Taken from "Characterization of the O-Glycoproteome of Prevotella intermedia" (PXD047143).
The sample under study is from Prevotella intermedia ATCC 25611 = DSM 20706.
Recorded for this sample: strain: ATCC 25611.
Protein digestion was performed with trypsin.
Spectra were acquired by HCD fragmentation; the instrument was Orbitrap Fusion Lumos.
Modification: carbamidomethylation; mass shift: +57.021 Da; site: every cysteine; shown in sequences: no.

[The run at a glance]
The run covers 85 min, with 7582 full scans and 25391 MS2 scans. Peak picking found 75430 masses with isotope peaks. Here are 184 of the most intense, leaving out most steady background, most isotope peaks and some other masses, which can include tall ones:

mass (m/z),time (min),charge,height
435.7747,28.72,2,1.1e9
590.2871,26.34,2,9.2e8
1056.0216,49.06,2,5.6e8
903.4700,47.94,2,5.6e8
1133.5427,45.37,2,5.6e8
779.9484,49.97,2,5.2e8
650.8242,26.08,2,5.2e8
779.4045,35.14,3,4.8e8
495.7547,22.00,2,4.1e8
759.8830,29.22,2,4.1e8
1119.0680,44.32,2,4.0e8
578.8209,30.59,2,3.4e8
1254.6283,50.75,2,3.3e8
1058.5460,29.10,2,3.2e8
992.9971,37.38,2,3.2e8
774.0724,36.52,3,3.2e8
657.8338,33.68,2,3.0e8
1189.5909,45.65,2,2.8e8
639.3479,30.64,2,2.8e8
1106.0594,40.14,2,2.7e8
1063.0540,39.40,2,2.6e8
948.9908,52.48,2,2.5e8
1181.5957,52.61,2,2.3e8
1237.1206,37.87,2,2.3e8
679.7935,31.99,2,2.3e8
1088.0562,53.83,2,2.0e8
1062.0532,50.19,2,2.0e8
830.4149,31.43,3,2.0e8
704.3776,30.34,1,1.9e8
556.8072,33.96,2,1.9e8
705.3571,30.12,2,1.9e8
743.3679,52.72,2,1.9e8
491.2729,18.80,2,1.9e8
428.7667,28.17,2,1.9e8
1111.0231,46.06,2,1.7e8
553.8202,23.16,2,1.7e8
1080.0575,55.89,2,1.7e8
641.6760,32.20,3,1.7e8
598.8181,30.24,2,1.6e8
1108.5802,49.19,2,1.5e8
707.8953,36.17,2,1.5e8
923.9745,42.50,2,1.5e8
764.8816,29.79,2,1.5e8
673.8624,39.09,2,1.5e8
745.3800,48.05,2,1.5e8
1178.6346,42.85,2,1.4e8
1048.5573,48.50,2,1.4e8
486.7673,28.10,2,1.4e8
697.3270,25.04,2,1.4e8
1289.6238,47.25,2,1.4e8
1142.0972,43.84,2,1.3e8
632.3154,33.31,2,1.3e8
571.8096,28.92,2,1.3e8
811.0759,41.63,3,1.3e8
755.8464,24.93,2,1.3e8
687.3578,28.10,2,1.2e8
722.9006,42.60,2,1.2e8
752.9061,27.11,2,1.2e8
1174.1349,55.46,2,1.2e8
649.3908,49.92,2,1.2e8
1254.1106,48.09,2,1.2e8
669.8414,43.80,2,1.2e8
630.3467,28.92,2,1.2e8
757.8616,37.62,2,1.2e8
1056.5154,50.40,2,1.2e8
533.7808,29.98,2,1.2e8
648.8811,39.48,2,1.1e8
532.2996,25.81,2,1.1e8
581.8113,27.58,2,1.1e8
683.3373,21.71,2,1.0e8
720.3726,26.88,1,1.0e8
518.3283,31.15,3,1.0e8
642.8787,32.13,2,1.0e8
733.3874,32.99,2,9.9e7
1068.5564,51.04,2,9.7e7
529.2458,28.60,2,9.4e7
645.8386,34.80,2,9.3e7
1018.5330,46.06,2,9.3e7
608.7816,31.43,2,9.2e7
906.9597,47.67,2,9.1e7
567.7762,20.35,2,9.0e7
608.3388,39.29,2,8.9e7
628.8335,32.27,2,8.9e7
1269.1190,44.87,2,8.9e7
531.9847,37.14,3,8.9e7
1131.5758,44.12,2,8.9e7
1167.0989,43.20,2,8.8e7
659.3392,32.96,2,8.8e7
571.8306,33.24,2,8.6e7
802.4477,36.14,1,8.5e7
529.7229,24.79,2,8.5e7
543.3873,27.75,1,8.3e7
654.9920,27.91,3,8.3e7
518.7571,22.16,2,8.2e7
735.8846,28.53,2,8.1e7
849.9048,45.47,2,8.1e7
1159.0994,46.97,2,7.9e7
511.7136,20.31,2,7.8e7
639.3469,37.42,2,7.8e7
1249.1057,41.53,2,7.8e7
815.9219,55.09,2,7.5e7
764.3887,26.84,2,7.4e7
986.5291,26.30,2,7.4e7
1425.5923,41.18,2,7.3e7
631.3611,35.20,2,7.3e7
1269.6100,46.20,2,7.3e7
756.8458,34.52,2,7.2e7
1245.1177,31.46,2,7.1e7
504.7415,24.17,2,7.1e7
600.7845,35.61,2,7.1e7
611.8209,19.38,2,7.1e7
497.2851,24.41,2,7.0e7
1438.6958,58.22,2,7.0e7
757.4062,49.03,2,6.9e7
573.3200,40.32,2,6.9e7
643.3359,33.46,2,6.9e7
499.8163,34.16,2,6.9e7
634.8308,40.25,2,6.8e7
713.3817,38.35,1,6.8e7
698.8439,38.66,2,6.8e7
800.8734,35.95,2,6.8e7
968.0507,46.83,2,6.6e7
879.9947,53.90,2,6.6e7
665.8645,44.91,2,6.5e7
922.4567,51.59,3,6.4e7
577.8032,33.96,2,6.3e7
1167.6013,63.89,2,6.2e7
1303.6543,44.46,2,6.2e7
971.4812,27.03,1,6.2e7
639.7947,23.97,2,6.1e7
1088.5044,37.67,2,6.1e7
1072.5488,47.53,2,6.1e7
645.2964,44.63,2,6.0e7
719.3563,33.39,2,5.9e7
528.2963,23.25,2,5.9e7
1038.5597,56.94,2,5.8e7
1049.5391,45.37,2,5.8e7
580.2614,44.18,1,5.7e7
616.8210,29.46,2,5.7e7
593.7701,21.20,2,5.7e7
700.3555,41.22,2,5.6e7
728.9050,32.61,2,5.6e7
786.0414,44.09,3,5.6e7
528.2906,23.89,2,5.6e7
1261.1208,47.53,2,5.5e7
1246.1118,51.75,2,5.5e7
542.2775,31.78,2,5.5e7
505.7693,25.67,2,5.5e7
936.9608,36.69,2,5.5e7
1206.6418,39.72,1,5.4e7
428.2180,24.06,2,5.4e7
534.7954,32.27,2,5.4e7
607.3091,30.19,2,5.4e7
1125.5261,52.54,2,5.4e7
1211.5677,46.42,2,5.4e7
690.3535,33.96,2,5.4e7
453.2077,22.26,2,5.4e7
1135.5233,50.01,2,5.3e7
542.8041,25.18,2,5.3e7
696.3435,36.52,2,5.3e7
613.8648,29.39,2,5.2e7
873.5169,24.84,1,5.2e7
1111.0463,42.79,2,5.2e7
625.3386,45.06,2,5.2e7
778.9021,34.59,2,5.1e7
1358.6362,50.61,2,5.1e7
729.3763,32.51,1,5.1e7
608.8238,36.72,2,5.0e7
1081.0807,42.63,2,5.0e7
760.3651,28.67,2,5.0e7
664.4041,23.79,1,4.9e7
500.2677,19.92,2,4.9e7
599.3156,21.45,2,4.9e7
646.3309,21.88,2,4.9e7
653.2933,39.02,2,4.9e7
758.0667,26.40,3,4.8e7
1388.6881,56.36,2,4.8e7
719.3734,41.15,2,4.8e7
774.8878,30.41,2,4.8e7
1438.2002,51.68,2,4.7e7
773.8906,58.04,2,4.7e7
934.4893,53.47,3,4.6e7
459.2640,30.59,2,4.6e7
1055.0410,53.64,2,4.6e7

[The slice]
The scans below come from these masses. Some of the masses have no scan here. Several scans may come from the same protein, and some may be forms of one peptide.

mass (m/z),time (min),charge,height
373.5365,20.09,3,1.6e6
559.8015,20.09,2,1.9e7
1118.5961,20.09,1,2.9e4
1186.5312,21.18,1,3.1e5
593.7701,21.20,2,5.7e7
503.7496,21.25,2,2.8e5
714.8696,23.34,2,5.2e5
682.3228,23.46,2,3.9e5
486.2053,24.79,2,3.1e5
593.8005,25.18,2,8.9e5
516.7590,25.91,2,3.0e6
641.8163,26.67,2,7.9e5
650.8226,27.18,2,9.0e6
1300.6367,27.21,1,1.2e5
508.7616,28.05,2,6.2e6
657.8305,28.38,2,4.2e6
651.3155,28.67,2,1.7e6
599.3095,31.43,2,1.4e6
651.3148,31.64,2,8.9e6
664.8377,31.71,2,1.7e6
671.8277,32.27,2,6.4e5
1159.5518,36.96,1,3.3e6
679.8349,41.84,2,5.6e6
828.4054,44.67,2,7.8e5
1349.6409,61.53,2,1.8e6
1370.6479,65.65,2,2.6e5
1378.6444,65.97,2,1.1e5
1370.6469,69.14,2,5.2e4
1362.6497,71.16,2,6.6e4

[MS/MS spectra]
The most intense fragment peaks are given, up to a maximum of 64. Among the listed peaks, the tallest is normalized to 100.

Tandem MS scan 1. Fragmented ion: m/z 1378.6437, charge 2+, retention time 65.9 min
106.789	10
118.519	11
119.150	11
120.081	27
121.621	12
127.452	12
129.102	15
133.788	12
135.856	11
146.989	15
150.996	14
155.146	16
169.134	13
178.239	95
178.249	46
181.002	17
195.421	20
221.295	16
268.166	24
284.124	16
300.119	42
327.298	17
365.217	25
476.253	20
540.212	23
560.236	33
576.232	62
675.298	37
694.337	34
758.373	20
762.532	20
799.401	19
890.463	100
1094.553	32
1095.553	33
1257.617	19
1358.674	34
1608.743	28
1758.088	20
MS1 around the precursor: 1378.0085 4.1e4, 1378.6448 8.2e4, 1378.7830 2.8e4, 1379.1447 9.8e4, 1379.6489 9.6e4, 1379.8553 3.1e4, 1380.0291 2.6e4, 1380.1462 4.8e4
Best candidate: (+42.01)-EAGFEVVGM(+15.99)VASYTYGFPVAEEAFK
Match confidence: 0.40
Other candidates: none of these, probability 0.60
Protein: Orotate phosphoribosyltransferase (pyrE, A0A0H5B1T6), if the peptide is right
Matched peaks: 365.217 y_3 +AFK, 694.337 y_6 +AEE, 890.463 y_8 +PV, 1094.553 y_10 +GF, 1257.617 y_11 +Y, 1358.674 y_12 +T, 300.119 b_3 +(+42.01)-EAG, 576.232 b_5 +FE, 675.298 b_6 +V, 129.102 y_1-H2O, 476.253 y_4-H2O, 268.166 internal-PVA, 120.081 immonium F, 1095.553 y_10 13C

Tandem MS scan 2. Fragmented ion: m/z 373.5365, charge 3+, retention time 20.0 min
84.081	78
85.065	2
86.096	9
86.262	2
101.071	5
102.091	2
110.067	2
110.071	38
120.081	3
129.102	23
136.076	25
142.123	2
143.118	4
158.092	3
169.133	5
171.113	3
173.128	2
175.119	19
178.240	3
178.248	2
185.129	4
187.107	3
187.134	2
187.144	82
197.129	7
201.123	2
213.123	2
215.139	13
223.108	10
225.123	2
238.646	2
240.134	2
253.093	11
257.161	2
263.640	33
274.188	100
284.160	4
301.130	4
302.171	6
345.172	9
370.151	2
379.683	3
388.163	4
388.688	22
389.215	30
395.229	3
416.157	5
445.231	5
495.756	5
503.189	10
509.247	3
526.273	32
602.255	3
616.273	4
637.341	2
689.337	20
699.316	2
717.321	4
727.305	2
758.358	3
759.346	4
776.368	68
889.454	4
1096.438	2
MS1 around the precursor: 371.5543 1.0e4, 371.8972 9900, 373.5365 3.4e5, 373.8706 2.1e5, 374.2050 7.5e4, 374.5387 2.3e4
Best candidate: KTLSYHDVR
Match confidence: 0.99
Protein: Orotate phosphoribosyltransferase (pyrE, A0A0H5B1T6)
Matched peaks: 175.119 y_1 +R, 274.188 y_2 +V, 389.215 y_3 +D, 526.273 y_4 +H, 263.640 y_4++, 689.337 y_5 +Y, 345.172 y_5++, 776.368 y_6 +S, 388.688 y_6++, 889.454 y_7 +L, 445.231 y_7++, 495.756 y_8++ +T, 158.092 y_1-NH3, 257.161 y_2-NH3, 509.247 y_4-NH3, 758.358 y_6-H2O, 759.346 y_6-NH3, 379.683 y_6-H2O++, 213.123 b_2-NH3, 173.128 internal-LS-CO, 187.144 internal-TL-CO, 197.129 internal-TL-H2O, 201.123 internal-LS, 215.139 internal-TL, 253.093 internal-HD, 284.160 internal-TLS-H2O, 301.130 internal-YH, 302.171 internal-TLS, 370.151 internal-SYH-H2O, 388.163 internal-SYH, 416.157 internal-YHD, 503.189 internal-SYHD, 84.081 immonium K-NH3, 86.096 immonium L/I, 110.071 immonium H, 136.076 immonium Y

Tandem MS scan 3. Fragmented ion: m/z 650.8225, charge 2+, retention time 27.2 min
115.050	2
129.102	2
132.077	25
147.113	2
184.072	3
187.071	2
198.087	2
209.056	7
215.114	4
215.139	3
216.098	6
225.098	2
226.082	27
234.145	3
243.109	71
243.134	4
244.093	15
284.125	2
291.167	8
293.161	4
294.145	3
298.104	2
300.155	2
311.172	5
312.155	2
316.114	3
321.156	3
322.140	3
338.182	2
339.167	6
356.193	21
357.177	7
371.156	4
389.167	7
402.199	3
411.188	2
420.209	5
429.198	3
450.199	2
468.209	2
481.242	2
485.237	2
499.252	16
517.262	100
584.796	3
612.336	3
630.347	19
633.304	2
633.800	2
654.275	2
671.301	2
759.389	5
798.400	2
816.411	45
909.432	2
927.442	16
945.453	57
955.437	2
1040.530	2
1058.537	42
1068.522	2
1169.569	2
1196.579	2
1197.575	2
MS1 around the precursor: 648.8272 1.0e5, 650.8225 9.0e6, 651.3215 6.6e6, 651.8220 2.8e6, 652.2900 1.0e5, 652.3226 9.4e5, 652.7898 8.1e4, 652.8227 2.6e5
Best candidate: NQIEGELPEGSK
Match confidence: 0.99
Protein: Orotate phosphoribosyltransferase (pyrE, A0A0H5B1T6)
Matched peaks: 147.113 y_1 +K, 234.145 y_2 +S, 291.167 y_3 +G, 420.209 y_4 +E, 517.262 y_5 +P, 630.347 y_6 +L, 759.389 y_7 +E, 816.411 y_8 +G, 945.453 y_9 +E, 1058.537 y_10 +I, 243.109 b_2 +NQ, 356.193 b_3 +I, 485.237 b_4 +E, 671.301 b_6 +GE, 129.102 y_1-H2O, 402.199 y_4-H2O, 499.252 y_5-H2O, 612.336 y_6-H2O, 798.400 y_8-H2O, 927.442 y_9-H2O, 1040.530 y_10-H2O, 1169.569 y_11-NH3, 584.796 y_11-H2O++, 225.098 b_2-H2O, 226.082 b_2-NH3, 338.182 b_3-H2O, 339.167 b_3-NH3, 468.209 b_4-NH3, 654.275 b_6-NH3, 215.114 a_2, 187.071 internal-EG, 215.139 internal-IE-CO, 243.134 internal-IE, 284.125 internal-PEG, 298.104 internal-EGE-H2O, 300.155 internal-IEG, 316.114 internal-EGE, 371.156 internal-PEGS, 429.198 internal-IEGE

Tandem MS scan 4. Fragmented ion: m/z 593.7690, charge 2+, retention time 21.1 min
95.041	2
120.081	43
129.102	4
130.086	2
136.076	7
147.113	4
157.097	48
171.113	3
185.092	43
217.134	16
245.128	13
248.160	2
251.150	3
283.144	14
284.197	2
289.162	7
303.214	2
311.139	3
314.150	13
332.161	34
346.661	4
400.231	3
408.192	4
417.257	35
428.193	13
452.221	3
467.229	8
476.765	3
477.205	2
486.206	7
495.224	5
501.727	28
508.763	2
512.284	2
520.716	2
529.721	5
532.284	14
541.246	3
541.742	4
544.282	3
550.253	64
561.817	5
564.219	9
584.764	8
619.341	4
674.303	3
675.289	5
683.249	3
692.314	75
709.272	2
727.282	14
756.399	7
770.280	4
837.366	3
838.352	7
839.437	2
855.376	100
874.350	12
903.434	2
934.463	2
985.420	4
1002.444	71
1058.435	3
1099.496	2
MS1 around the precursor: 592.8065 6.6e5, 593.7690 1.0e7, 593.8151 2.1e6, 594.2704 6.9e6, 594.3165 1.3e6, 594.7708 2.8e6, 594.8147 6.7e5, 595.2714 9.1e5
Best candidate: SPFYCDNRK
Match confidence: 0.99
Protein: Orotate phosphoribosyltransferase (pyrE, A0A0H5B1T6)
Matched peaks: 147.113 y_1 +K, 303.214 y_2 +R, 417.257 y_3 +N, 532.284 y_4 +D, 692.314 y_5 +C, 346.661 y_5++, 855.376 y_6 +Y, 428.193 y_6++, 1002.444 y_7 +F, 501.727 y_7++, 1099.496 y_8 +P, 550.253 y_8++, 185.092 b_2 +SP, 332.161 b_3 +F, 495.224 b_4 +Y, 770.280 b_6 +CD, 520.716 b_8++ +NR, 129.102 y_1-H2O, 130.086 y_1-NH3, 400.231 y_3-NH3, 674.303 y_5-H2O, 675.289 y_5-NH3, 837.366 y_6-H2O, 838.352 y_6-NH3, 985.420 y_7-NH3, 541.246 y_8-H2O++, 541.742 y_8-NH3++, 314.150 b_3-H2O, 157.097 a_2, 467.229 a_4, 584.764 p-H2O++, 217.134 internal-PF-CO, 245.128 internal-PF, 283.144 internal-FY-CO, 311.139 internal-FY, 408.192 internal-PFY, 683.249 internal-PFYCD, 120.081 immonium F, 136.076 immonium Y

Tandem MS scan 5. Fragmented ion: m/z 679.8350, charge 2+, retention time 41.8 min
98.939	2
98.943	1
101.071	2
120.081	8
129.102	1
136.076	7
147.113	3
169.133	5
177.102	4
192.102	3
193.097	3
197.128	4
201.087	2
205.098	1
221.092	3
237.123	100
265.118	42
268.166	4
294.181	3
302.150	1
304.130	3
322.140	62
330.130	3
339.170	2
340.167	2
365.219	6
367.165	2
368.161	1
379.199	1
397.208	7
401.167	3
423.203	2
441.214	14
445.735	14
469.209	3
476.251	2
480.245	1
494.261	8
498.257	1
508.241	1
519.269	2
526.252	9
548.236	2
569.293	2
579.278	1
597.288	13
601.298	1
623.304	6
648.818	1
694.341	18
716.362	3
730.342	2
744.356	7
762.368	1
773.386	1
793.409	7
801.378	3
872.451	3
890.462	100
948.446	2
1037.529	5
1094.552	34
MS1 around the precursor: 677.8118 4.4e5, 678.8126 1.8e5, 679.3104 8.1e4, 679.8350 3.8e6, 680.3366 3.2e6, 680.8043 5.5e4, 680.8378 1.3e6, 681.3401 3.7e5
Best candidate: TYGFPVAEEAFK
Match confidence: 0.99
Protein: Orotate phosphoribosyltransferase (pyrE, A0A0H5B1T6)
Matched peaks: 147.113 y_1 +K, 294.181 y_2 +F, 365.219 y_3 +A, 494.261 y_4 +E, 623.304 y_5 +E, 694.341 y_6 +A, 793.409 y_7 +V, 397.208 y_7++, 890.462 y_8 +P, 445.735 y_8++, 1037.529 y_9 +F, 519.269 y_9++, 1094.552 y_10 +G, 265.118 b_2 +TY, 322.140 b_3 +G, 469.209 b_4 +F, 129.102 y_1-H2O, 476.251 y_4-H2O, 872.451 y_8-H2O, 304.130 b_3-H2O, 237.123 a_2, 441.214 a_4, 169.133 internal-PV-CO, 177.102 internal-GF-CO, 193.097 internal-YG-CO, 197.128 internal-PV, 201.087 internal-AE, 205.098 internal-GF, 221.092 internal-YG, 268.166 internal-PVA, 302.150 internal-GFP, 330.130 internal-AEE, 368.161 internal-YGF, 401.167 internal-AEEA, 526.252 internal-PVAEE, 597.288 internal-PVAEEA, 120.081 immonium F, 136.076 immonium Y

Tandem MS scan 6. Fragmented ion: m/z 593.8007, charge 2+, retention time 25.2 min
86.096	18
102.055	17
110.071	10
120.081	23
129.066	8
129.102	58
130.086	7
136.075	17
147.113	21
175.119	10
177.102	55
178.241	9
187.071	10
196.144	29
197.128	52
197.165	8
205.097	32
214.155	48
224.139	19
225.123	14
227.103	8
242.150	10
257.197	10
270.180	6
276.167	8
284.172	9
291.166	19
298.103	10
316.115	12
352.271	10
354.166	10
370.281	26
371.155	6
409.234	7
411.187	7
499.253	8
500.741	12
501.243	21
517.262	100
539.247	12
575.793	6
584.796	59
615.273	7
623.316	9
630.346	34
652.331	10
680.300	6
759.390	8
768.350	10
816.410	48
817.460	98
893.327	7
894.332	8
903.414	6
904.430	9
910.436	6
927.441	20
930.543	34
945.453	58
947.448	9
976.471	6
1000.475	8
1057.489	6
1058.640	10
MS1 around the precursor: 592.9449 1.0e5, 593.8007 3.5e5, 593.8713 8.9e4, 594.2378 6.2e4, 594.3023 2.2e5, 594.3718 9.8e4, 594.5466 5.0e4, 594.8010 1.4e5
Relative to scan 3, this peptide measures about 114.04 Da lighter. The peaks in common include that scan's y_1, y_3, y_5, y_6, y_7, y_8 and y_9. Moved by the same mass: scan 3's b_3 to 242.150 (b_2 here).
Best candidate: QIEGELPEGSK
Match confidence: 0.99
Protein: Orotate phosphoribosyltransferase (pyrE, A0A0H5B1T6)
Matched peaks: 147.113 y_1 +K, 291.166 y_3 +GS, 517.262 y_5 +PE, 630.346 y_6 +L, 759.390 y_7 +E, 816.410 y_8 +G, 945.453 y_9 +E, 242.150 b_2 +QI, 129.102 y_1-H2O, 130.086 y_1-NH3, 499.253 y_5-H2O, 927.441 y_9-H2O, 224.139 b_2-H2O, 225.123 b_2-NH3, 354.166 b_3-NH3, 411.187 b_4-NH3, 539.247 b_5-H2O, 652.331 b_6-H2O, 214.155 a_2, 584.796 p-H2O++, 187.071 internal-EG, 227.103 internal-PE, 298.103 internal-EGE-H2O, 316.115 internal-EGE, 371.155 internal-PEGS, 86.096 immonium L/I, 102.055 immonium E

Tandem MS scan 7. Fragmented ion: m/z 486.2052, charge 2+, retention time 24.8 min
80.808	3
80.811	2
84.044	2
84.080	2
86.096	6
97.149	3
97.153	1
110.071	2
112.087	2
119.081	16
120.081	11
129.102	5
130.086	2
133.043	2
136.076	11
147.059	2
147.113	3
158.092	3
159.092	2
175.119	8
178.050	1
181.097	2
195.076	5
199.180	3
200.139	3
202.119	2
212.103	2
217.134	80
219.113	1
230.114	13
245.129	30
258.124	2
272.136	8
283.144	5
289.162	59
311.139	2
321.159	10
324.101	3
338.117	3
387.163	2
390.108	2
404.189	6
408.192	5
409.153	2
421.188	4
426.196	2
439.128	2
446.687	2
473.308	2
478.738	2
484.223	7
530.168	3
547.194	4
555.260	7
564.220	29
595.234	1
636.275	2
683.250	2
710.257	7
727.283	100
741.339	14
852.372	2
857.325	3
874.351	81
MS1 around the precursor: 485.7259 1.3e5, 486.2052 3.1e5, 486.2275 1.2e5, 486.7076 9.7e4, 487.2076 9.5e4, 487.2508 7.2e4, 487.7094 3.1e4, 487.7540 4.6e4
Best candidate: PFYCDNR
Match confidence: 0.99
Protein: Orotate phosphoribosyltransferase (pyrE, A0A0H5B1T6)
Matched peaks: 175.119 y_1 +R, 289.162 y_2 +N, 404.189 y_3 +D, 564.220 y_4 +C, 727.283 y_5 +Y, 874.351 y_6 +F, 245.129 b_2 +PF, 408.192 b_3 +Y, 683.250 b_5 +CD, 158.092 y_1-NH3, 272.136 y_2-NH3, 387.163 y_3-NH3, 547.194 y_4-NH3, 710.257 y_5-NH3, 857.325 y_6-NH3, 217.134 a_2, 283.144 internal-FY-CO, 311.139 internal-FY, 324.101 internal-YC, 390.108 internal-CDN, 439.128 internal-YCD, 112.087 immonium R-NH3, 120.081 immonium F, 133.043 immonium C(cam), 136.076 immonium Y

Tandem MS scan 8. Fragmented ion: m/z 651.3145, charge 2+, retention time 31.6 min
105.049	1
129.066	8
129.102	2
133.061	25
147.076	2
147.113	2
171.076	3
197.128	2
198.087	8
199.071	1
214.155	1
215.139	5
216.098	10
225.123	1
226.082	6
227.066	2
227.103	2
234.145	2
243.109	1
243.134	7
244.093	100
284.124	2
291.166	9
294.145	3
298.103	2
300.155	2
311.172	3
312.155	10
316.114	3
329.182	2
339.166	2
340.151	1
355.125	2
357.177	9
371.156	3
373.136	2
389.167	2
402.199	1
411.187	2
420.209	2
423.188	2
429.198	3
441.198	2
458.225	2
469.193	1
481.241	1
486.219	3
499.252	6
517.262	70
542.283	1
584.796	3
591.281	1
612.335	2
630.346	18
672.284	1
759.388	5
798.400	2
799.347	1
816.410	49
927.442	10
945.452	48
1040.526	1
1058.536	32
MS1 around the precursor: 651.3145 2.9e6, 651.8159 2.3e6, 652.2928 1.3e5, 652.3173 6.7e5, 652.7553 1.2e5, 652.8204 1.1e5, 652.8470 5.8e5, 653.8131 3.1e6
Compared with scan 3, the neutral mass is about 0.98 Da heavier. The peaks in common include scan 3's y_3, y_4, y_5, y_6, y_7, y_8, y_9 and y_10. Moved by the same mass: scan 3's b_2 to 244.093, b_3 to 357.177, b_4 to 486.219, b_6 to 672.284.
Best candidate: N(+0.98)QIEGELPEGSK
Match confidence: 0.55
Other candidates: NQ(+0.98)IEGELPEGSK, probability 0.40
The site of the modification is ambiguous.
Protein: Orotate phosphoribosyltransferase (pyrE, A0A0H5B1T6)
Matched peaks (best match): 147.113 y_1 +K, 234.145 y_2 +S, 291.166 y_3 +G, 420.209 y_4 +E, 517.262 y_5 +P, 630.346 y_6 +L, 759.388 y_7 +E, 816.410 y_8 +G, 945.452 y_9 +E, 1058.536 y_10 +I, 244.093 b_2 +N(+0.98)Q, 357.177 b_3 +I, 486.219 b_4 +E, 672.284 b_6 +GE, 129.102 y_1-H2O, 402.199 y_4-H2O, 499.252 y_5-H2O, 612.335 y_6-H2O, 798.400 y_8-H2O, 927.442 y_9-H2O, 1040.526 y_10-H2O, 584.796 y_11-H2O++, 226.082 b_2-H2O, 227.066 b_2-NH3, 339.166 b_3-H2O, 340.151 b_3-NH3, 469.193 b_4-NH3, 216.098 a_2, 329.182 a_3, 458.225 a_4, 215.139 internal-IE-CO, 225.123 internal-IE-H2O, 227.103 internal-PE, 243.134 internal-IE, 284.124 internal-PEG, 298.103 internal-EGE-H2O, 300.155 internal-IEG, 316.114 internal-EGE, 371.156 internal-PEGS, 429.198 internal-IEGE

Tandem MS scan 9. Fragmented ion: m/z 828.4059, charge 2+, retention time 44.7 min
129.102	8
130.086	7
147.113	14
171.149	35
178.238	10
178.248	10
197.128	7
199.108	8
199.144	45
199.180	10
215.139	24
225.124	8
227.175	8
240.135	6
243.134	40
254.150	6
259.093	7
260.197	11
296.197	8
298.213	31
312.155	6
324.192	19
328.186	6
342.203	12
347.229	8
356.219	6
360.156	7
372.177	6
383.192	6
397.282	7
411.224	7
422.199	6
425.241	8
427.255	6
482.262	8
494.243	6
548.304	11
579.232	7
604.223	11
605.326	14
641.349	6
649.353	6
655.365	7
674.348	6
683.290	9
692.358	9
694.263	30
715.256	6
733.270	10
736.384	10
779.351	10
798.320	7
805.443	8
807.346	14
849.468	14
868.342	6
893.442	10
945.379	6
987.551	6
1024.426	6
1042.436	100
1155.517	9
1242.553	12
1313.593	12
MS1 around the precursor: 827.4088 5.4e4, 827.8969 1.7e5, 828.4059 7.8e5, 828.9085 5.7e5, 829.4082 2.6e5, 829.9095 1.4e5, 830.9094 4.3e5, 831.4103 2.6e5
Best candidate: VVVVEDLISTGGSSLK + an iron(III) ion in place of three protons (+52.911 Da) (site open)
Match confidence: 0.90
Protein: Orotate phosphoribosyltransferase (pyrE, A0A0H5B1T6)
Matched peaks: 147.113 y_1 +K, 260.197 y_2 +L, 347.229 y_3 +S, 548.304 y_6 +GGS, 649.353 y_7 +T, 736.384 y_8 +S, 849.468 y_9 +I, 425.241 y_9++, 199.144 b_2 +VV, 298.213 b_3 +V, 397.282 b_4 +V, 579.232 b_5 +E(+52.91), 694.263 b_6 +D, 807.346 b_7 +L, 129.102 y_1-H2O, 130.086 y_1-NH3, 171.149 a_2, 779.351 a_7, 342.203 internal-DLI

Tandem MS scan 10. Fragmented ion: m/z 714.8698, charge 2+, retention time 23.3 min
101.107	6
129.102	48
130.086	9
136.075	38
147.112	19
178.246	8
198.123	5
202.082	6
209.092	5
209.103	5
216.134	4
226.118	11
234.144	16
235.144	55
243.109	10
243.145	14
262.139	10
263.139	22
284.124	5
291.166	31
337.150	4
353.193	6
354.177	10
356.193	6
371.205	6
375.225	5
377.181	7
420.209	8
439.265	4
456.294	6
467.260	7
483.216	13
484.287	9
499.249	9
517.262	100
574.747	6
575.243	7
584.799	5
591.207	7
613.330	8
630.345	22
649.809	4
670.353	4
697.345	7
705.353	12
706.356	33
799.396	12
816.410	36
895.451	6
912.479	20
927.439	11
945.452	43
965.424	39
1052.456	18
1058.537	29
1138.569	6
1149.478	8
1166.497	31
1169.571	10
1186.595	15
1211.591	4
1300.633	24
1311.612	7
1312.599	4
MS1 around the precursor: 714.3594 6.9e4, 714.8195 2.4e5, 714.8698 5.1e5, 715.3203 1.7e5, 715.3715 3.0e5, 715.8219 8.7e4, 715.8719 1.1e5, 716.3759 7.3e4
Against scan 3, the neutral mass is about 128.09 Da heavier. Shared peaks include that scan's y_2, y_3, y_4, y_5, y_6, y_8, y_9 and y_10. Moved by the same mass: scan 3's b_2 to 371.205 (b_3 here), b_3 to 484.287 (b_4 here), b_4 to 613.330 (b_5 here), b_6 to 799.396 (b_7 here).
Best candidate: KNQIEGELPEGSK
Match confidence: 0.99
Protein: Orotate phosphoribosyltransferase (pyrE, A0A0H5B1T6)
Matched peaks: 147.112 y_1 +K, 234.144 y_2 +S, 291.166 y_3 +G, 420.209 y_4 +E, 517.262 y_5 +P, 630.345 y_6 +L, 816.410 y_8 +GE, 945.452 y_9 +E, 1058.537 y_10 +I, 1186.595 y_11 +Q, 1300.633 y_12 +N, 243.145 b_2 +KN, 371.205 b_3 +Q, 484.287 b_4 +I, 613.330 b_5 +E, 670.353 b_6 +G, 799.396 b_7 +E, 912.479 b_8 +L, 1138.569 b_10 +PE, 129.102 y_1-H2O, 130.086 y_1-NH3, 216.134 y_2-H2O, 499.249 y_5-H2O, 927.439 y_9-H2O, 1169.571 y_11-NH3, 584.799 y_11-H2O++, 226.118 b_2-NH3, 353.193 b_3-H2O, 354.177 b_3-NH3, 467.260 b_4-NH3, 895.451 b_8-NH3, 101.107 a_1, 456.294 a_4, 706.356 p-NH3++, 243.109 internal-NQ, 284.124 internal-PEG, 356.193 internal-NQI

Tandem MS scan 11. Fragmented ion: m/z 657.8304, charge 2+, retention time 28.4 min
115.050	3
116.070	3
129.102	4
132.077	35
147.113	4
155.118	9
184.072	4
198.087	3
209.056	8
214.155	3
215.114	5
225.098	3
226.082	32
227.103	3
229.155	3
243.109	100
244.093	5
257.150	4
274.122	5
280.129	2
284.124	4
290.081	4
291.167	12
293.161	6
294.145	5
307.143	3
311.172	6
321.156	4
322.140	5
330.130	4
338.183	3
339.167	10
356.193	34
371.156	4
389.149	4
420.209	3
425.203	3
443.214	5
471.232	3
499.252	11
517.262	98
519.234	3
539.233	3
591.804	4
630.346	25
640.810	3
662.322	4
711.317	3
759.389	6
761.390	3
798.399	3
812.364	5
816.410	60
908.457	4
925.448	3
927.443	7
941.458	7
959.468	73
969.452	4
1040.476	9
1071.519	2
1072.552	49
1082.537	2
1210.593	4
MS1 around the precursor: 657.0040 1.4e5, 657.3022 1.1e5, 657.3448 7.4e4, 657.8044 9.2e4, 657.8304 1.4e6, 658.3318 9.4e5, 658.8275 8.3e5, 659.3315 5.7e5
Against scan 3, this peptide measures about 14.02 Da heavier. The peaks in common include scan 3's b_3, y_1, y_3, y_4, y_5, y_6, y_7 and y_8. Shifted by that mass: scan 3's b_4 to 499.252, y_9 to 959.468, y_10 to 1072.552.
Best candidate: NQIE(+14.02)GELPEGSK
Match confidence: 0.90
Protein: Orotate phosphoribosyltransferase (pyrE, A0A0H5B1T6)
Matched peaks: 147.113 y_1 +K, 291.167 y_3 +GS, 420.209 y_4 +E, 517.262 y_5 +P, 630.346 y_6 +L, 759.389 y_7 +E, 816.410 y_8 +G, 959.468 y_9 +E(+14.02), 1072.552 y_10 +I, 243.109 b_2 +NQ, 356.193 b_3 +I, 499.252 b_4 +E(+14.02), 798.399 b_7 +GEL, 129.102 y_1-H2O, 941.458 y_9-H2O, 471.232 y_9-H2O++, 591.804 y_11-H2O++, 225.098 b_2-H2O, 226.082 b_2-NH3, 338.183 b_3-H2O, 339.167 b_3-NH3, 215.114 a_2, 227.103 internal-PE, 229.155 internal-IE(+14.02)-CO, 257.150 internal-IE(+14.02), 284.124 internal-PEG, 330.130 internal-E(+14.02)GE, 371.156 internal-PEGS, 443.214 internal-IE(+14.02)GE

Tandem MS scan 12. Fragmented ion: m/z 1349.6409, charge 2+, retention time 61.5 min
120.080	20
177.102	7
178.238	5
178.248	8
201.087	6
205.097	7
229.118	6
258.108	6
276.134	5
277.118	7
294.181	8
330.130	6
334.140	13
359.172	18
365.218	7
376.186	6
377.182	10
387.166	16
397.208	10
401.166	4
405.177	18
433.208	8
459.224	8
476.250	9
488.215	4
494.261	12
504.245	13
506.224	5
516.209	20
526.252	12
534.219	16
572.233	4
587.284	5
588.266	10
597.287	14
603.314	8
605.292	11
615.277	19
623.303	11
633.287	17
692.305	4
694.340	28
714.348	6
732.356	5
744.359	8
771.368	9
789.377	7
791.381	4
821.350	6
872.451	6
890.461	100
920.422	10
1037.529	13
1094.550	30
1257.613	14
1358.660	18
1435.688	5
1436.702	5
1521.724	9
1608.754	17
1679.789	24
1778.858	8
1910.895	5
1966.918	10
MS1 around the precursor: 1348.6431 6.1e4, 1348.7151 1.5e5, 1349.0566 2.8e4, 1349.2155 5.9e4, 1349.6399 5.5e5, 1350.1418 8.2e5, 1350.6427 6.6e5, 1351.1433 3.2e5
Compared with scan 5, the neutral mass is about 1339.61 Da heavier. Recurring here: that scan's y_2, y_3, y_4, y_5, y_6, y_8, y_9 and y_10.
Best candidate: EAGFEVVGMVASYTYGFPVAEEAFK
Match confidence: 0.99
Protein: Orotate phosphoribosyltransferase (pyrE, A0A0H5B1T6)
Matched peaks: 294.181 y_2 +FK, 365.218 y_3 +A, 494.261 y_4 +E, 623.303 y_5 +E, 694.340 y_6 +A, 890.461 y_8 +PV, 1037.529 y_9 +F, 1094.550 y_10 +G, 1257.613 y_11 +Y, 1358.660 y_12 +T, 1521.724 y_13 +Y, 1608.754 y_14 +S, 1679.789 y_15 +A, 1778.858 y_16 +V, 1966.918 y_18 +GM, 201.087 b_2 +EA, 258.108 b_3 +G, 405.177 b_4 +F, 534.219 b_5 +E, 633.287 b_6 +V, 732.356 b_7 +V, 789.377 b_8 +G, 920.422 b_9 +M, 476.250 y_4-H2O, 605.292 y_5-H2O, 872.451 y_8-H2O, 387.166 b_4-H2O, 516.209 b_5-H2O, 615.277 b_6-H2O, 714.348 b_7-H2O, 771.368 b_8-H2O, 377.182 a_4, 506.224 a_5, 177.102 internal-GF-CO, 205.097 internal-GF, 229.118 internal-EV, 276.134 internal-AGF, 277.118 internal-FE, 330.130 internal-AEE, 334.140 internal-GFE, 359.172 internal-GMVA, 376.186 internal-FEV, 397.208 internal-PVAE, 401.166 internal-AEEA, 433.208 internal-GFEV, 526.252 internal-PVAEE, 597.287 internal-PVAEEA, 120.080 immonium F

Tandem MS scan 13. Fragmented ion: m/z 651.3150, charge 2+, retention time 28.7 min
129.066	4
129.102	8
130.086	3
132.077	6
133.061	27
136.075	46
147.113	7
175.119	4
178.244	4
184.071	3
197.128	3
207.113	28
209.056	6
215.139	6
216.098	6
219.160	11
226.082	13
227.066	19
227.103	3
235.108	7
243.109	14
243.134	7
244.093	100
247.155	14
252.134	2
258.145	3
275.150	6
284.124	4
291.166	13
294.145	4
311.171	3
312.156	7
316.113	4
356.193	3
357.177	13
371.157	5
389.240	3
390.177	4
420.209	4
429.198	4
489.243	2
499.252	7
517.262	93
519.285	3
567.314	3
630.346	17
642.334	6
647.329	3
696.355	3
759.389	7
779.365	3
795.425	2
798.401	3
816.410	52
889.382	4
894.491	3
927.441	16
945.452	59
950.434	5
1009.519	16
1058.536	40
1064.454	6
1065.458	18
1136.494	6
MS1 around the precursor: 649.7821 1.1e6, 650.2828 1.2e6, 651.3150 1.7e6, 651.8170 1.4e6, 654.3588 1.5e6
Against scan 3, this peptide measures about 0.99 Da heavier. Recurring here: scan 3's y_3, y_4, y_5, y_6, y_7, y_8, y_9 and y_10. Shifted by that mass: scan 3's b_2 to 244.093, b_3 to 357.177.
Best candidate: N(+0.98)QIEGELPEGSK
Match confidence: 0.85
Other candidates: NQ(+0.98)IEGELPEGSK, probability 0.15
The site of the modification is ambiguous.
Protein: Orotate phosphoribosyltransferase (pyrE, A0A0H5B1T6)
Matched peaks (best match): 147.113 y_1 +K, 291.166 y_3 +GS, 420.209 y_4 +E, 517.262 y_5 +P, 630.346 y_6 +L, 759.389 y_7 +E, 816.410 y_8 +G, 945.452 y_9 +E, 1058.536 y_10 +I, 244.093 b_2 +N(+0.98)Q, 357.177 b_3 +I, 129.102 y_1-H2O, 130.086 y_1-NH3, 499.252 y_5-H2O, 798.401 y_8-H2O, 927.441 y_9-H2O, 226.082 b_2-H2O, 227.066 b_2-NH3, 216.098 a_2, 215.139 internal-IE-CO, 227.103 internal-PE, 243.134 internal-IE, 284.124 internal-PEG, 316.113 internal-EGE, 371.157 internal-PEGS, 429.198 internal-IEGE

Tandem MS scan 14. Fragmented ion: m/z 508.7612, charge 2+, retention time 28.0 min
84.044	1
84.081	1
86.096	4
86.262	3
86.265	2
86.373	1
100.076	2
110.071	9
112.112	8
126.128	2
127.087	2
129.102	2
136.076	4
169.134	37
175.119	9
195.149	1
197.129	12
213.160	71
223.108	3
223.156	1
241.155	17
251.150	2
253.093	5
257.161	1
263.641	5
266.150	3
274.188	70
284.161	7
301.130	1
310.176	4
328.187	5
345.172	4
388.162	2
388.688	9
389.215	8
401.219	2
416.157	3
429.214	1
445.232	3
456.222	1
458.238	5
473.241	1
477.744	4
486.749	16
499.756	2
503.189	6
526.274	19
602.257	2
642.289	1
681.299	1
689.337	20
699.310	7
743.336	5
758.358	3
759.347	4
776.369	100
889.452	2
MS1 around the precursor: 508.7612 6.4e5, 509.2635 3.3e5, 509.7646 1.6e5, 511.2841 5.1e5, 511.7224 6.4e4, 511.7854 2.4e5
Against scan 2, this peptide measures about 102.08 Da lighter. The peaks in common include scan 2's y_4, y_4++, y_5, y_5++, y_6, y_6++, y_7 and y_7++.
Best candidate: (+26.02)-TLSYHDVR
Match confidence: 0.80
Other candidates: none of these, probability 0.20
Protein: Orotate phosphoribosyltransferase (pyrE, A0A0H5B1T6), if the peptide is right
Matched peaks: 175.119 y_1 +R, 274.188 y_2 +V, 389.215 y_3 +D, 526.274 y_4 +H, 263.641 y_4++, 689.337 y_5 +Y, 345.172 y_5++, 776.369 y_6 +S, 388.688 y_6++, 889.452 y_7 +L, 445.232 y_7++, 241.155 b_2 +(+26.02)-TL, 328.187 b_3 +S, 743.336 b_6 +YHD, 257.161 y_2-NH3, 758.358 y_6-H2O, 759.347 y_6-NH3, 310.176 b_3-H2O, 473.241 b_4-H2O, 100.076 a_1, 213.160 a_2, 499.756 p-H2O++, 253.093 internal-HD, 301.130 internal-YH, 388.162 internal-SYH, 416.157 internal-YHD, 503.189 internal-SYHD, 86.096 immonium L/I, 110.071 immonium H, 136.076 immonium Y

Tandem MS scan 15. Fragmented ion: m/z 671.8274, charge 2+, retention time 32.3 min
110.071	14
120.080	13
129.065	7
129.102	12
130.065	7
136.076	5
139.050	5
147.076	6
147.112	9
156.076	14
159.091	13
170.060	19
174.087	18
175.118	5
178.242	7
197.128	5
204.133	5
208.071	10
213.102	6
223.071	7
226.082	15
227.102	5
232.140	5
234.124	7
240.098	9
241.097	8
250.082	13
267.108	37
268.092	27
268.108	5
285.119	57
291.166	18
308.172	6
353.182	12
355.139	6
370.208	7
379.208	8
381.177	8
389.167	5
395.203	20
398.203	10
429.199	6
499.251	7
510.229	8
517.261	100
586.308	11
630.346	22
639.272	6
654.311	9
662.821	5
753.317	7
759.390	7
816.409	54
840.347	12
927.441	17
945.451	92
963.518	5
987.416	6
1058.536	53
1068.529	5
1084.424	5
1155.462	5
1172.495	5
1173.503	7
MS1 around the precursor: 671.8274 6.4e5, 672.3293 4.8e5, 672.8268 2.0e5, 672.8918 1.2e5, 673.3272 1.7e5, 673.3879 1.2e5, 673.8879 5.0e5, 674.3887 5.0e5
Best candidate: (+42.01)-NQIEGELPEGSK
Match confidence: 0.45
Other candidates: none of these, probability 0.55
Protein: Orotate phosphoribosyltransferase (pyrE, A0A0H5B1T6), if the peptide is right
Matched peaks: 147.112 y_1 +K, 291.166 y_3 +GS, 517.261 y_5 +PE, 630.346 y_6 +L, 759.390 y_7 +E, 816.409 y_8 +G, 945.451 y_9 +E, 1058.536 y_10 +I, 285.119 b_2 +(+42.01)-NQ, 398.203 b_3 +I, 129.102 y_1-H2O, 499.251 y_5-H2O, 927.441 y_9-H2O, 267.108 b_2-H2O, 268.092 b_2-NH3, 381.177 b_3-NH3, 129.065 a_1, 370.208 a_3, 662.821 p-H2O++, 227.102 internal-PE, 429.199 internal-IEGE

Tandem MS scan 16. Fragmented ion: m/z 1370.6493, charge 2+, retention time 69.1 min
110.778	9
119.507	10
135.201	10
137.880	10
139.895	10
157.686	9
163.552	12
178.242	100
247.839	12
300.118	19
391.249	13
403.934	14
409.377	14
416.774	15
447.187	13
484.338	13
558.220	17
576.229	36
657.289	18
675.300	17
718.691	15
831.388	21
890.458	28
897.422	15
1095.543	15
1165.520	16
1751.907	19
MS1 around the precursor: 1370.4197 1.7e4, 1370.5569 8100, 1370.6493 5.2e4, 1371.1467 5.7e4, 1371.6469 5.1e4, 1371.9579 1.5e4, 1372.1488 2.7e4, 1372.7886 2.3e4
Best candidate: (+42.01)-EAGFEVVGMVASYTYGFPVAEEAFK
Match confidence: 0.40
Other candidates: none of these, probability 0.60
Protein: Orotate phosphoribosyltransferase (pyrE, A0A0H5B1T6), if the peptide is right
Matched peaks: 890.458 y_8, 300.118 b_3 +(+42.01)-EAG, 447.187 b_4 +F, 576.229 b_5 +E, 675.300 b_6 +V, 831.388 b_8 +VG, 558.220 b_5-H2O, 657.289 b_6-H2O

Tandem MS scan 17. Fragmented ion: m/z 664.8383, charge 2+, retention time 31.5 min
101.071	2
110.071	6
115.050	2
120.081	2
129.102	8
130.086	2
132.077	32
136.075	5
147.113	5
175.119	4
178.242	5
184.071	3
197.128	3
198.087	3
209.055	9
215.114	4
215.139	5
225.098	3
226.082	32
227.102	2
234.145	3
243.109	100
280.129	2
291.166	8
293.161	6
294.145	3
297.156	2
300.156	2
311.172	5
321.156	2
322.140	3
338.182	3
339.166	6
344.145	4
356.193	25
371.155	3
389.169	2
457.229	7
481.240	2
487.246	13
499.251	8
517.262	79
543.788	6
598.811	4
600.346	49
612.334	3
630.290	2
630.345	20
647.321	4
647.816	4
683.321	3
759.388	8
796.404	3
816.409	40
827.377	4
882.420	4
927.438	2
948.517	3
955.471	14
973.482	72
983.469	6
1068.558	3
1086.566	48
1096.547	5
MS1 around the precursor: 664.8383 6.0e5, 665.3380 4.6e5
Compared with scan 11, the neutral mass is about 14.02 Da heavier. Recurring here: that scan's b_2, b_3, b_4, y_1, y_3, y_5 and y_6. Shifted by that mass: that scan's y_9 to 973.482, y_10 to 1086.566.
Best candidate: NQIE(+14.02)GE(+14.02)LPEGSK
Match confidence: 0.90
Protein: Orotate phosphoribosyltransferase (pyrE, A0A0H5B1T6)
Matched peaks: 147.113 y_1 +K, 234.145 y_2 +S, 291.166 y_3 +G, 517.262 y_5 +PE, 630.345 y_6 +L, 973.482 y_9 +E(+14.02)GE(+14.02), 487.246 y_9++, 1086.566 y_10 +I, 543.788 y_10++, 243.109 b_2 +NQ, 356.193 b_3 +I, 499.251 b_4 +E(+14.02), 129.102 y_1-H2O, 130.086 y_1-NH3, 612.334 y_6-H2O, 955.471 y_9-H2O, 1068.558 y_10-H2O, 598.811 y_11-H2O++, 225.098 b_2-H2O, 226.082 b_2-NH3, 338.182 b_3-H2O, 339.166 b_3-NH3, 481.240 b_4-H2O, 215.114 a_2, 227.102 internal-PE, 344.145 internal-E(+14.02)GE(+14.02), 371.155 internal-PEGS, 457.229 internal-IE(+14.02)GE(+14.02), 101.071 immonium Q

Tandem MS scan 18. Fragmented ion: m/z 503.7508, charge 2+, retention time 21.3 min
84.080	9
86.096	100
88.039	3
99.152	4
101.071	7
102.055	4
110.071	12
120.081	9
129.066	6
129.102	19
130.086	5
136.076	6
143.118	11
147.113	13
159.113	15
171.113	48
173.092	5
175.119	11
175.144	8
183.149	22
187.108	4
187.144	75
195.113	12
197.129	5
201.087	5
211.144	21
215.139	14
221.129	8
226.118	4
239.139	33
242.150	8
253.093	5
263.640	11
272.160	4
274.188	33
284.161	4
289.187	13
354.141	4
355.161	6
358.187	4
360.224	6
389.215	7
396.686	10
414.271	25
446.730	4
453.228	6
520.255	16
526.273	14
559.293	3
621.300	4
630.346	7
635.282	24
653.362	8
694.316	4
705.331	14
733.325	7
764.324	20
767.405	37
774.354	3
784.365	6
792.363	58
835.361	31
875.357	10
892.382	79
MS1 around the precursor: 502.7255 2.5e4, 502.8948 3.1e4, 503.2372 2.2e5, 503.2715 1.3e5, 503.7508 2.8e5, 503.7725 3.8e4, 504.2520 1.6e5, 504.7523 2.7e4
Best candidate: none found

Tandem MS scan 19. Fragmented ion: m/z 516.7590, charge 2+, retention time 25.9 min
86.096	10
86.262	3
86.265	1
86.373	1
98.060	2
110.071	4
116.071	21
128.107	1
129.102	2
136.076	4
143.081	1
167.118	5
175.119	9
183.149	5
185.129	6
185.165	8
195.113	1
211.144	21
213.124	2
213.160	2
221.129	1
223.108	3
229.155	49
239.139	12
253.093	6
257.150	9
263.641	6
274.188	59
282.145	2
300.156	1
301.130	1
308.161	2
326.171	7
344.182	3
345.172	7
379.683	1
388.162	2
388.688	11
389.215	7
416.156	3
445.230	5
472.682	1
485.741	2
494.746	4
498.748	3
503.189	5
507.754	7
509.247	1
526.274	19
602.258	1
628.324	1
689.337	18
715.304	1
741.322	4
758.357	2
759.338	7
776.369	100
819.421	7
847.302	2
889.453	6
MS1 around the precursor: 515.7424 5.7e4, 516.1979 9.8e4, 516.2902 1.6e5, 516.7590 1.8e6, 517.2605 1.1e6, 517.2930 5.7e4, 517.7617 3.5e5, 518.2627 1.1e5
Relative to scan 2, the neutral mass is about 86.08 Da lighter. Recurring here: that scan's y_4, y_4++, y_5, y_5++, y_6, y_6++, y_7 and y_7++.
Best candidate: (+42.01)-TLSYHDVR
Match confidence: 0.90
Protein: Orotate phosphoribosyltransferase (pyrE, A0A0H5B1T6)
Matched peaks: 175.119 y_1 +R, 274.188 y_2 +V, 389.215 y_3 +D, 526.274 y_4 +H, 263.641 y_4++, 689.337 y_5 +Y, 345.172 y_5++, 776.369 y_6 +S, 388.688 y_6++, 889.453 y_7 +L, 445.230 y_7++, 257.150 b_2 +(+42.01)-TL, 344.182 b_3 +S, 759.338 b_6 +YHD, 509.247 y_4-NH3, 758.357 y_6-H2O, 379.683 y_6-H2O++, 239.139 b_2-H2O, 326.171 b_3-H2O, 741.322 b_6-H2O, 116.071 a_1, 229.155 a_2, 507.754 p-H2O++, 253.093 internal-HD, 301.130 internal-YH, 388.162 internal-SYH, 416.156 internal-YHD, 503.189 internal-SYHD, 86.096 immonium L/I, 110.071 immonium H, 136.076 immonium Y

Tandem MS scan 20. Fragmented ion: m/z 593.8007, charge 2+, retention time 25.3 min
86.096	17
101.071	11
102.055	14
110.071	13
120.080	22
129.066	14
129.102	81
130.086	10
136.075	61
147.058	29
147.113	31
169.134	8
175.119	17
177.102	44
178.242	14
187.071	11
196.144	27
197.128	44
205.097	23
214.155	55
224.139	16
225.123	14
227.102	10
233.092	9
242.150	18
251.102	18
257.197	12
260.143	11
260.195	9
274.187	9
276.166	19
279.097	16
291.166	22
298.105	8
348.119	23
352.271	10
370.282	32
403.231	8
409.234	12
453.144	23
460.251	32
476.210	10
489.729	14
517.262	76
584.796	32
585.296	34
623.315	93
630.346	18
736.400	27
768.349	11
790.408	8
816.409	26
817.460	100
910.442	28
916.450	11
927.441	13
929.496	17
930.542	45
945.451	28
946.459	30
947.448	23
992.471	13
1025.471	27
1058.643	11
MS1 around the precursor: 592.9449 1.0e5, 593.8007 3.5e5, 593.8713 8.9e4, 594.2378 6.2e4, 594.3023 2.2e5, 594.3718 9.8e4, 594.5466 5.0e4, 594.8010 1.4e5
Same precursor as scan 6 and at about the same time. The peaks in common include scan 6's b_2, y_1, y_3, y_5, y_6, y_8 and y_9.
Best candidate: QIEGELPEGSK
Match confidence: 0.99
Protein: Orotate phosphoribosyltransferase (pyrE, A0A0H5B1T6)
Matched peaks: 147.113 y_1 +K, 291.166 y_3 +GS, 517.262 y_5 +PE, 630.346 y_6 +L, 816.409 y_8 +GE, 945.451 y_9 +E, 242.150 b_2 +QI, 129.102 y_1-H2O, 130.086 y_1-NH3, 927.441 y_9-H2O, 224.139 b_2-H2O, 225.123 b_2-NH3, 101.071 a_1, 214.155 a_2, 584.796 p-H2O++, 86.096 immonium L/I, 102.055 immonium E, 585.296 p-H2O++ 13C, 946.459 y_9 13C

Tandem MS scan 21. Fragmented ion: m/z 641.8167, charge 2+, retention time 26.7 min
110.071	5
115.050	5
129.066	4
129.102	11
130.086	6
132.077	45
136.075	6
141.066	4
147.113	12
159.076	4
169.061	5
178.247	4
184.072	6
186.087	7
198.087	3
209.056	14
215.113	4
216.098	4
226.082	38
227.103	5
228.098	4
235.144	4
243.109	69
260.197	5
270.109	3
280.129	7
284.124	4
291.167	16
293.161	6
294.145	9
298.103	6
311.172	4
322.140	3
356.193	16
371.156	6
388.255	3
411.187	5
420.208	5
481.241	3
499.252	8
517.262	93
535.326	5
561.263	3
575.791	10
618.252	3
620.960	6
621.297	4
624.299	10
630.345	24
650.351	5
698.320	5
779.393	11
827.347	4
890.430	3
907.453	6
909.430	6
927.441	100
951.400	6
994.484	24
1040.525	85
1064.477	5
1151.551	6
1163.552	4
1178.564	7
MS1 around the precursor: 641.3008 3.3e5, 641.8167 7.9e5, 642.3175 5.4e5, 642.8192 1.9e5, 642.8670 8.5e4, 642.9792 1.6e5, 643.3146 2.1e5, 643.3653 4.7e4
Best candidate: NQIE(-18.01)GELPEGSK
Match confidence: 0.45
Other candidates: NQIEGE(-18.01)LPEGSK, probability 0.45
The site of the modification is ambiguous.
Protein: Orotate phosphoribosyltransferase (pyrE, A0A0H5B1T6)
Matched peaks (best match): 147.113 y_1 +K, 291.167 y_3 +GS, 420.208 y_4 +E, 517.262 y_5 +P, 630.345 y_6 +L, 927.441 y_9 +E(-18.01)GE, 1040.525 y_10 +I, 243.109 b_2 +NQ, 356.193 b_3 +I, 129.102 y_1-H2O, 130.086 y_1-NH3, 499.252 y_5-H2O, 909.430 y_9-H2O, 1151.551 y_11-NH3, 575.791 y_11-H2O++, 226.082 b_2-NH3, 215.113 a_2, 141.066 internal-E(-18.01)G-CO, 169.061 internal-E(-18.01)G, 227.103 internal-PE, 284.124 internal-PEG, 298.103 internal-E(-18.01)GE, 371.156 internal-PEGS, 411.187 internal-IE(-18.01)GE

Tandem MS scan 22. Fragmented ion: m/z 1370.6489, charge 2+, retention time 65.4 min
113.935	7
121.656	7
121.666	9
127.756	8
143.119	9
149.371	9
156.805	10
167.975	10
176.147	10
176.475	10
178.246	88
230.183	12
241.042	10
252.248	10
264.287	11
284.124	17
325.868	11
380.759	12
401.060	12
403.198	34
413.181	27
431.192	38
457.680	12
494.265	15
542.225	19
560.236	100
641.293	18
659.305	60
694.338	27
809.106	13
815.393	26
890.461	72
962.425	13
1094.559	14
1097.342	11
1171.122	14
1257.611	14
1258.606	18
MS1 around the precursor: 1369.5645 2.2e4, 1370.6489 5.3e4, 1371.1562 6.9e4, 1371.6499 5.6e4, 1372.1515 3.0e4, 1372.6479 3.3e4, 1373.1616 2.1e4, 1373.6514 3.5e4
Best candidate: (+26.02)-EAGFEVVGM(+15.99)VASYTYGFPVAEEAFK
Match confidence: 0.40
Other candidates: none of these, probability 0.60
Protein: Orotate phosphoribosyltransferase (pyrE, A0A0H5B1T6), if the peptide is right
Matched peaks: 494.265 y_4, 694.338 y_6 +AE, 890.461 y_8 +PV, 1094.559 y_10 +GF, 1257.611 y_11 +Y, 284.124 b_3 +(+26.02)-EAG, 431.192 b_4 +F, 560.236 b_5 +E, 659.305 b_6 +V, 815.393 b_8 +VG, 962.425 b_9 +M(+15.99), 413.181 b_4-H2O, 542.225 b_5-H2O, 641.293 b_6-H2O, 403.198 a_4, 1258.606 y_11 13C

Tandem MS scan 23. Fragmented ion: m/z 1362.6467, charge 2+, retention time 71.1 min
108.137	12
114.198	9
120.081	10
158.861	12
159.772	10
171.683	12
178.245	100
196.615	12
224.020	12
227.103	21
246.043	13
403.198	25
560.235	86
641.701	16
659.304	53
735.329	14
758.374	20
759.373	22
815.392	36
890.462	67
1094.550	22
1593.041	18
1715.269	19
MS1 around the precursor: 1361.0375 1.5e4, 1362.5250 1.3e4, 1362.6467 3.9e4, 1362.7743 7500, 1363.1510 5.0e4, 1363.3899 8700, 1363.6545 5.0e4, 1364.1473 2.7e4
Best candidate: (+26.02)-EAGFEVVGMVASYTYGFPVAEEAFK
Match confidence: 0.40
Other candidates: none of these, probability 0.60
Protein: Orotate phosphoribosyltransferase (pyrE, A0A0H5B1T6), if the peptide is right
Matched peaks: 890.462 y_8, 1094.550 y_10 +GF, 227.103 b_2 +(+26.02)-EA, 560.235 b_5 +GFE, 659.304 b_6 +V, 758.374 b_7 +V, 815.392 b_8 +G, 120.081 immonium F

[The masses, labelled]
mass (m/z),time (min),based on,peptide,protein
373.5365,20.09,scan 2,KTLSYHDVR,pyrE
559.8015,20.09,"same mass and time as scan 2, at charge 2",KTLSYHDVR,pyrE
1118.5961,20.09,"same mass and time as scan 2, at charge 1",KTLSYHDVR,pyrE
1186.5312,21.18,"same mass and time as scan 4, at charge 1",SPFYCDNRK,pyrE
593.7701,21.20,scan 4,SPFYCDNRK,pyrE
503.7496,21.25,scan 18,not assigned,-
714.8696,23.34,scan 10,KNQIEGELPEGSK,pyrE
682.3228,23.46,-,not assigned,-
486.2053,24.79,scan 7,PFYCDNR,pyrE
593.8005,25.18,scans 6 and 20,QIEGELPEGSK,pyrE
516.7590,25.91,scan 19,(+42.01)-TLSYHDVR,pyrE
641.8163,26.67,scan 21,NQIE(-18.01)GELPEGSK (site uncertain),pyrE
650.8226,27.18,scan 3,NQIEGELPEGSK,pyrE
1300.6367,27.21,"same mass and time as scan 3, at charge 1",NQIEGELPEGSK,pyrE
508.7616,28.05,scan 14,(+26.02)-TLSYHDVR (uncertain),"pyrE, if the peptide is right"
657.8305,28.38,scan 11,NQIE(+14.02)GELPEGSK,pyrE
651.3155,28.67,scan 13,N(+0.98)QIEGELPEGSK (site uncertain),pyrE
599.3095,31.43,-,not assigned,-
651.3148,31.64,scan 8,N(+0.98)QIEGELPEGSK (site uncertain),pyrE
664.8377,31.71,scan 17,NQIE(+14.02)GE(+14.02)LPEGSK,pyrE
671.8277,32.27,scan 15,(+42.01)-NQIEGELPEGSK (only a guess),"pyrE, if the peptide is right"
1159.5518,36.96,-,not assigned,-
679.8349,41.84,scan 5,TYGFPVAEEAFK,pyrE
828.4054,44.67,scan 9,VVVVEDLISTGGSSLK with an iron(III) ion in place of three protons (+52.911 Da); the site is not settled,pyrE
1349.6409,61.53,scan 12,EAGFEVVGMVASYTYGFPVAEEAFK,pyrE
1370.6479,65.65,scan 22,(+26.02)-EAGFEVVGM(+15.99)VASYTYGFPVAEEAFK (only a guess),"pyrE, if the peptide is right"
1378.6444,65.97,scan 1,(+42.01)-EAGFEVVGM(+15.99)VASYTYGFPVAEEAFK (only a guess),"pyrE, if the peptide is right"
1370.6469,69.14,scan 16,(+42.01)-EAGFEVVGMVASYTYGFPVAEEAFK (only a guess),"pyrE, if the peptide is right"
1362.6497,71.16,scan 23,(+26.02)-EAGFEVVGMVASYTYGFPVAEEAFK (only a guess),"pyrE, if the peptide is right"

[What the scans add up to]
- Scans 2, 3, 4, 5, 6, 7, 8, 9, 10, 11, 12, 13, 17, 19, 20 and 21: 10 peptides of Orotate phosphoribosyltransferase (pyrE, A0A0H5B1T6). These scans cover residues 34-50, 106-134 and 141-165 of its 210 residues. Scans 1, 14, 15, 16, 22 and 23 may belong here too.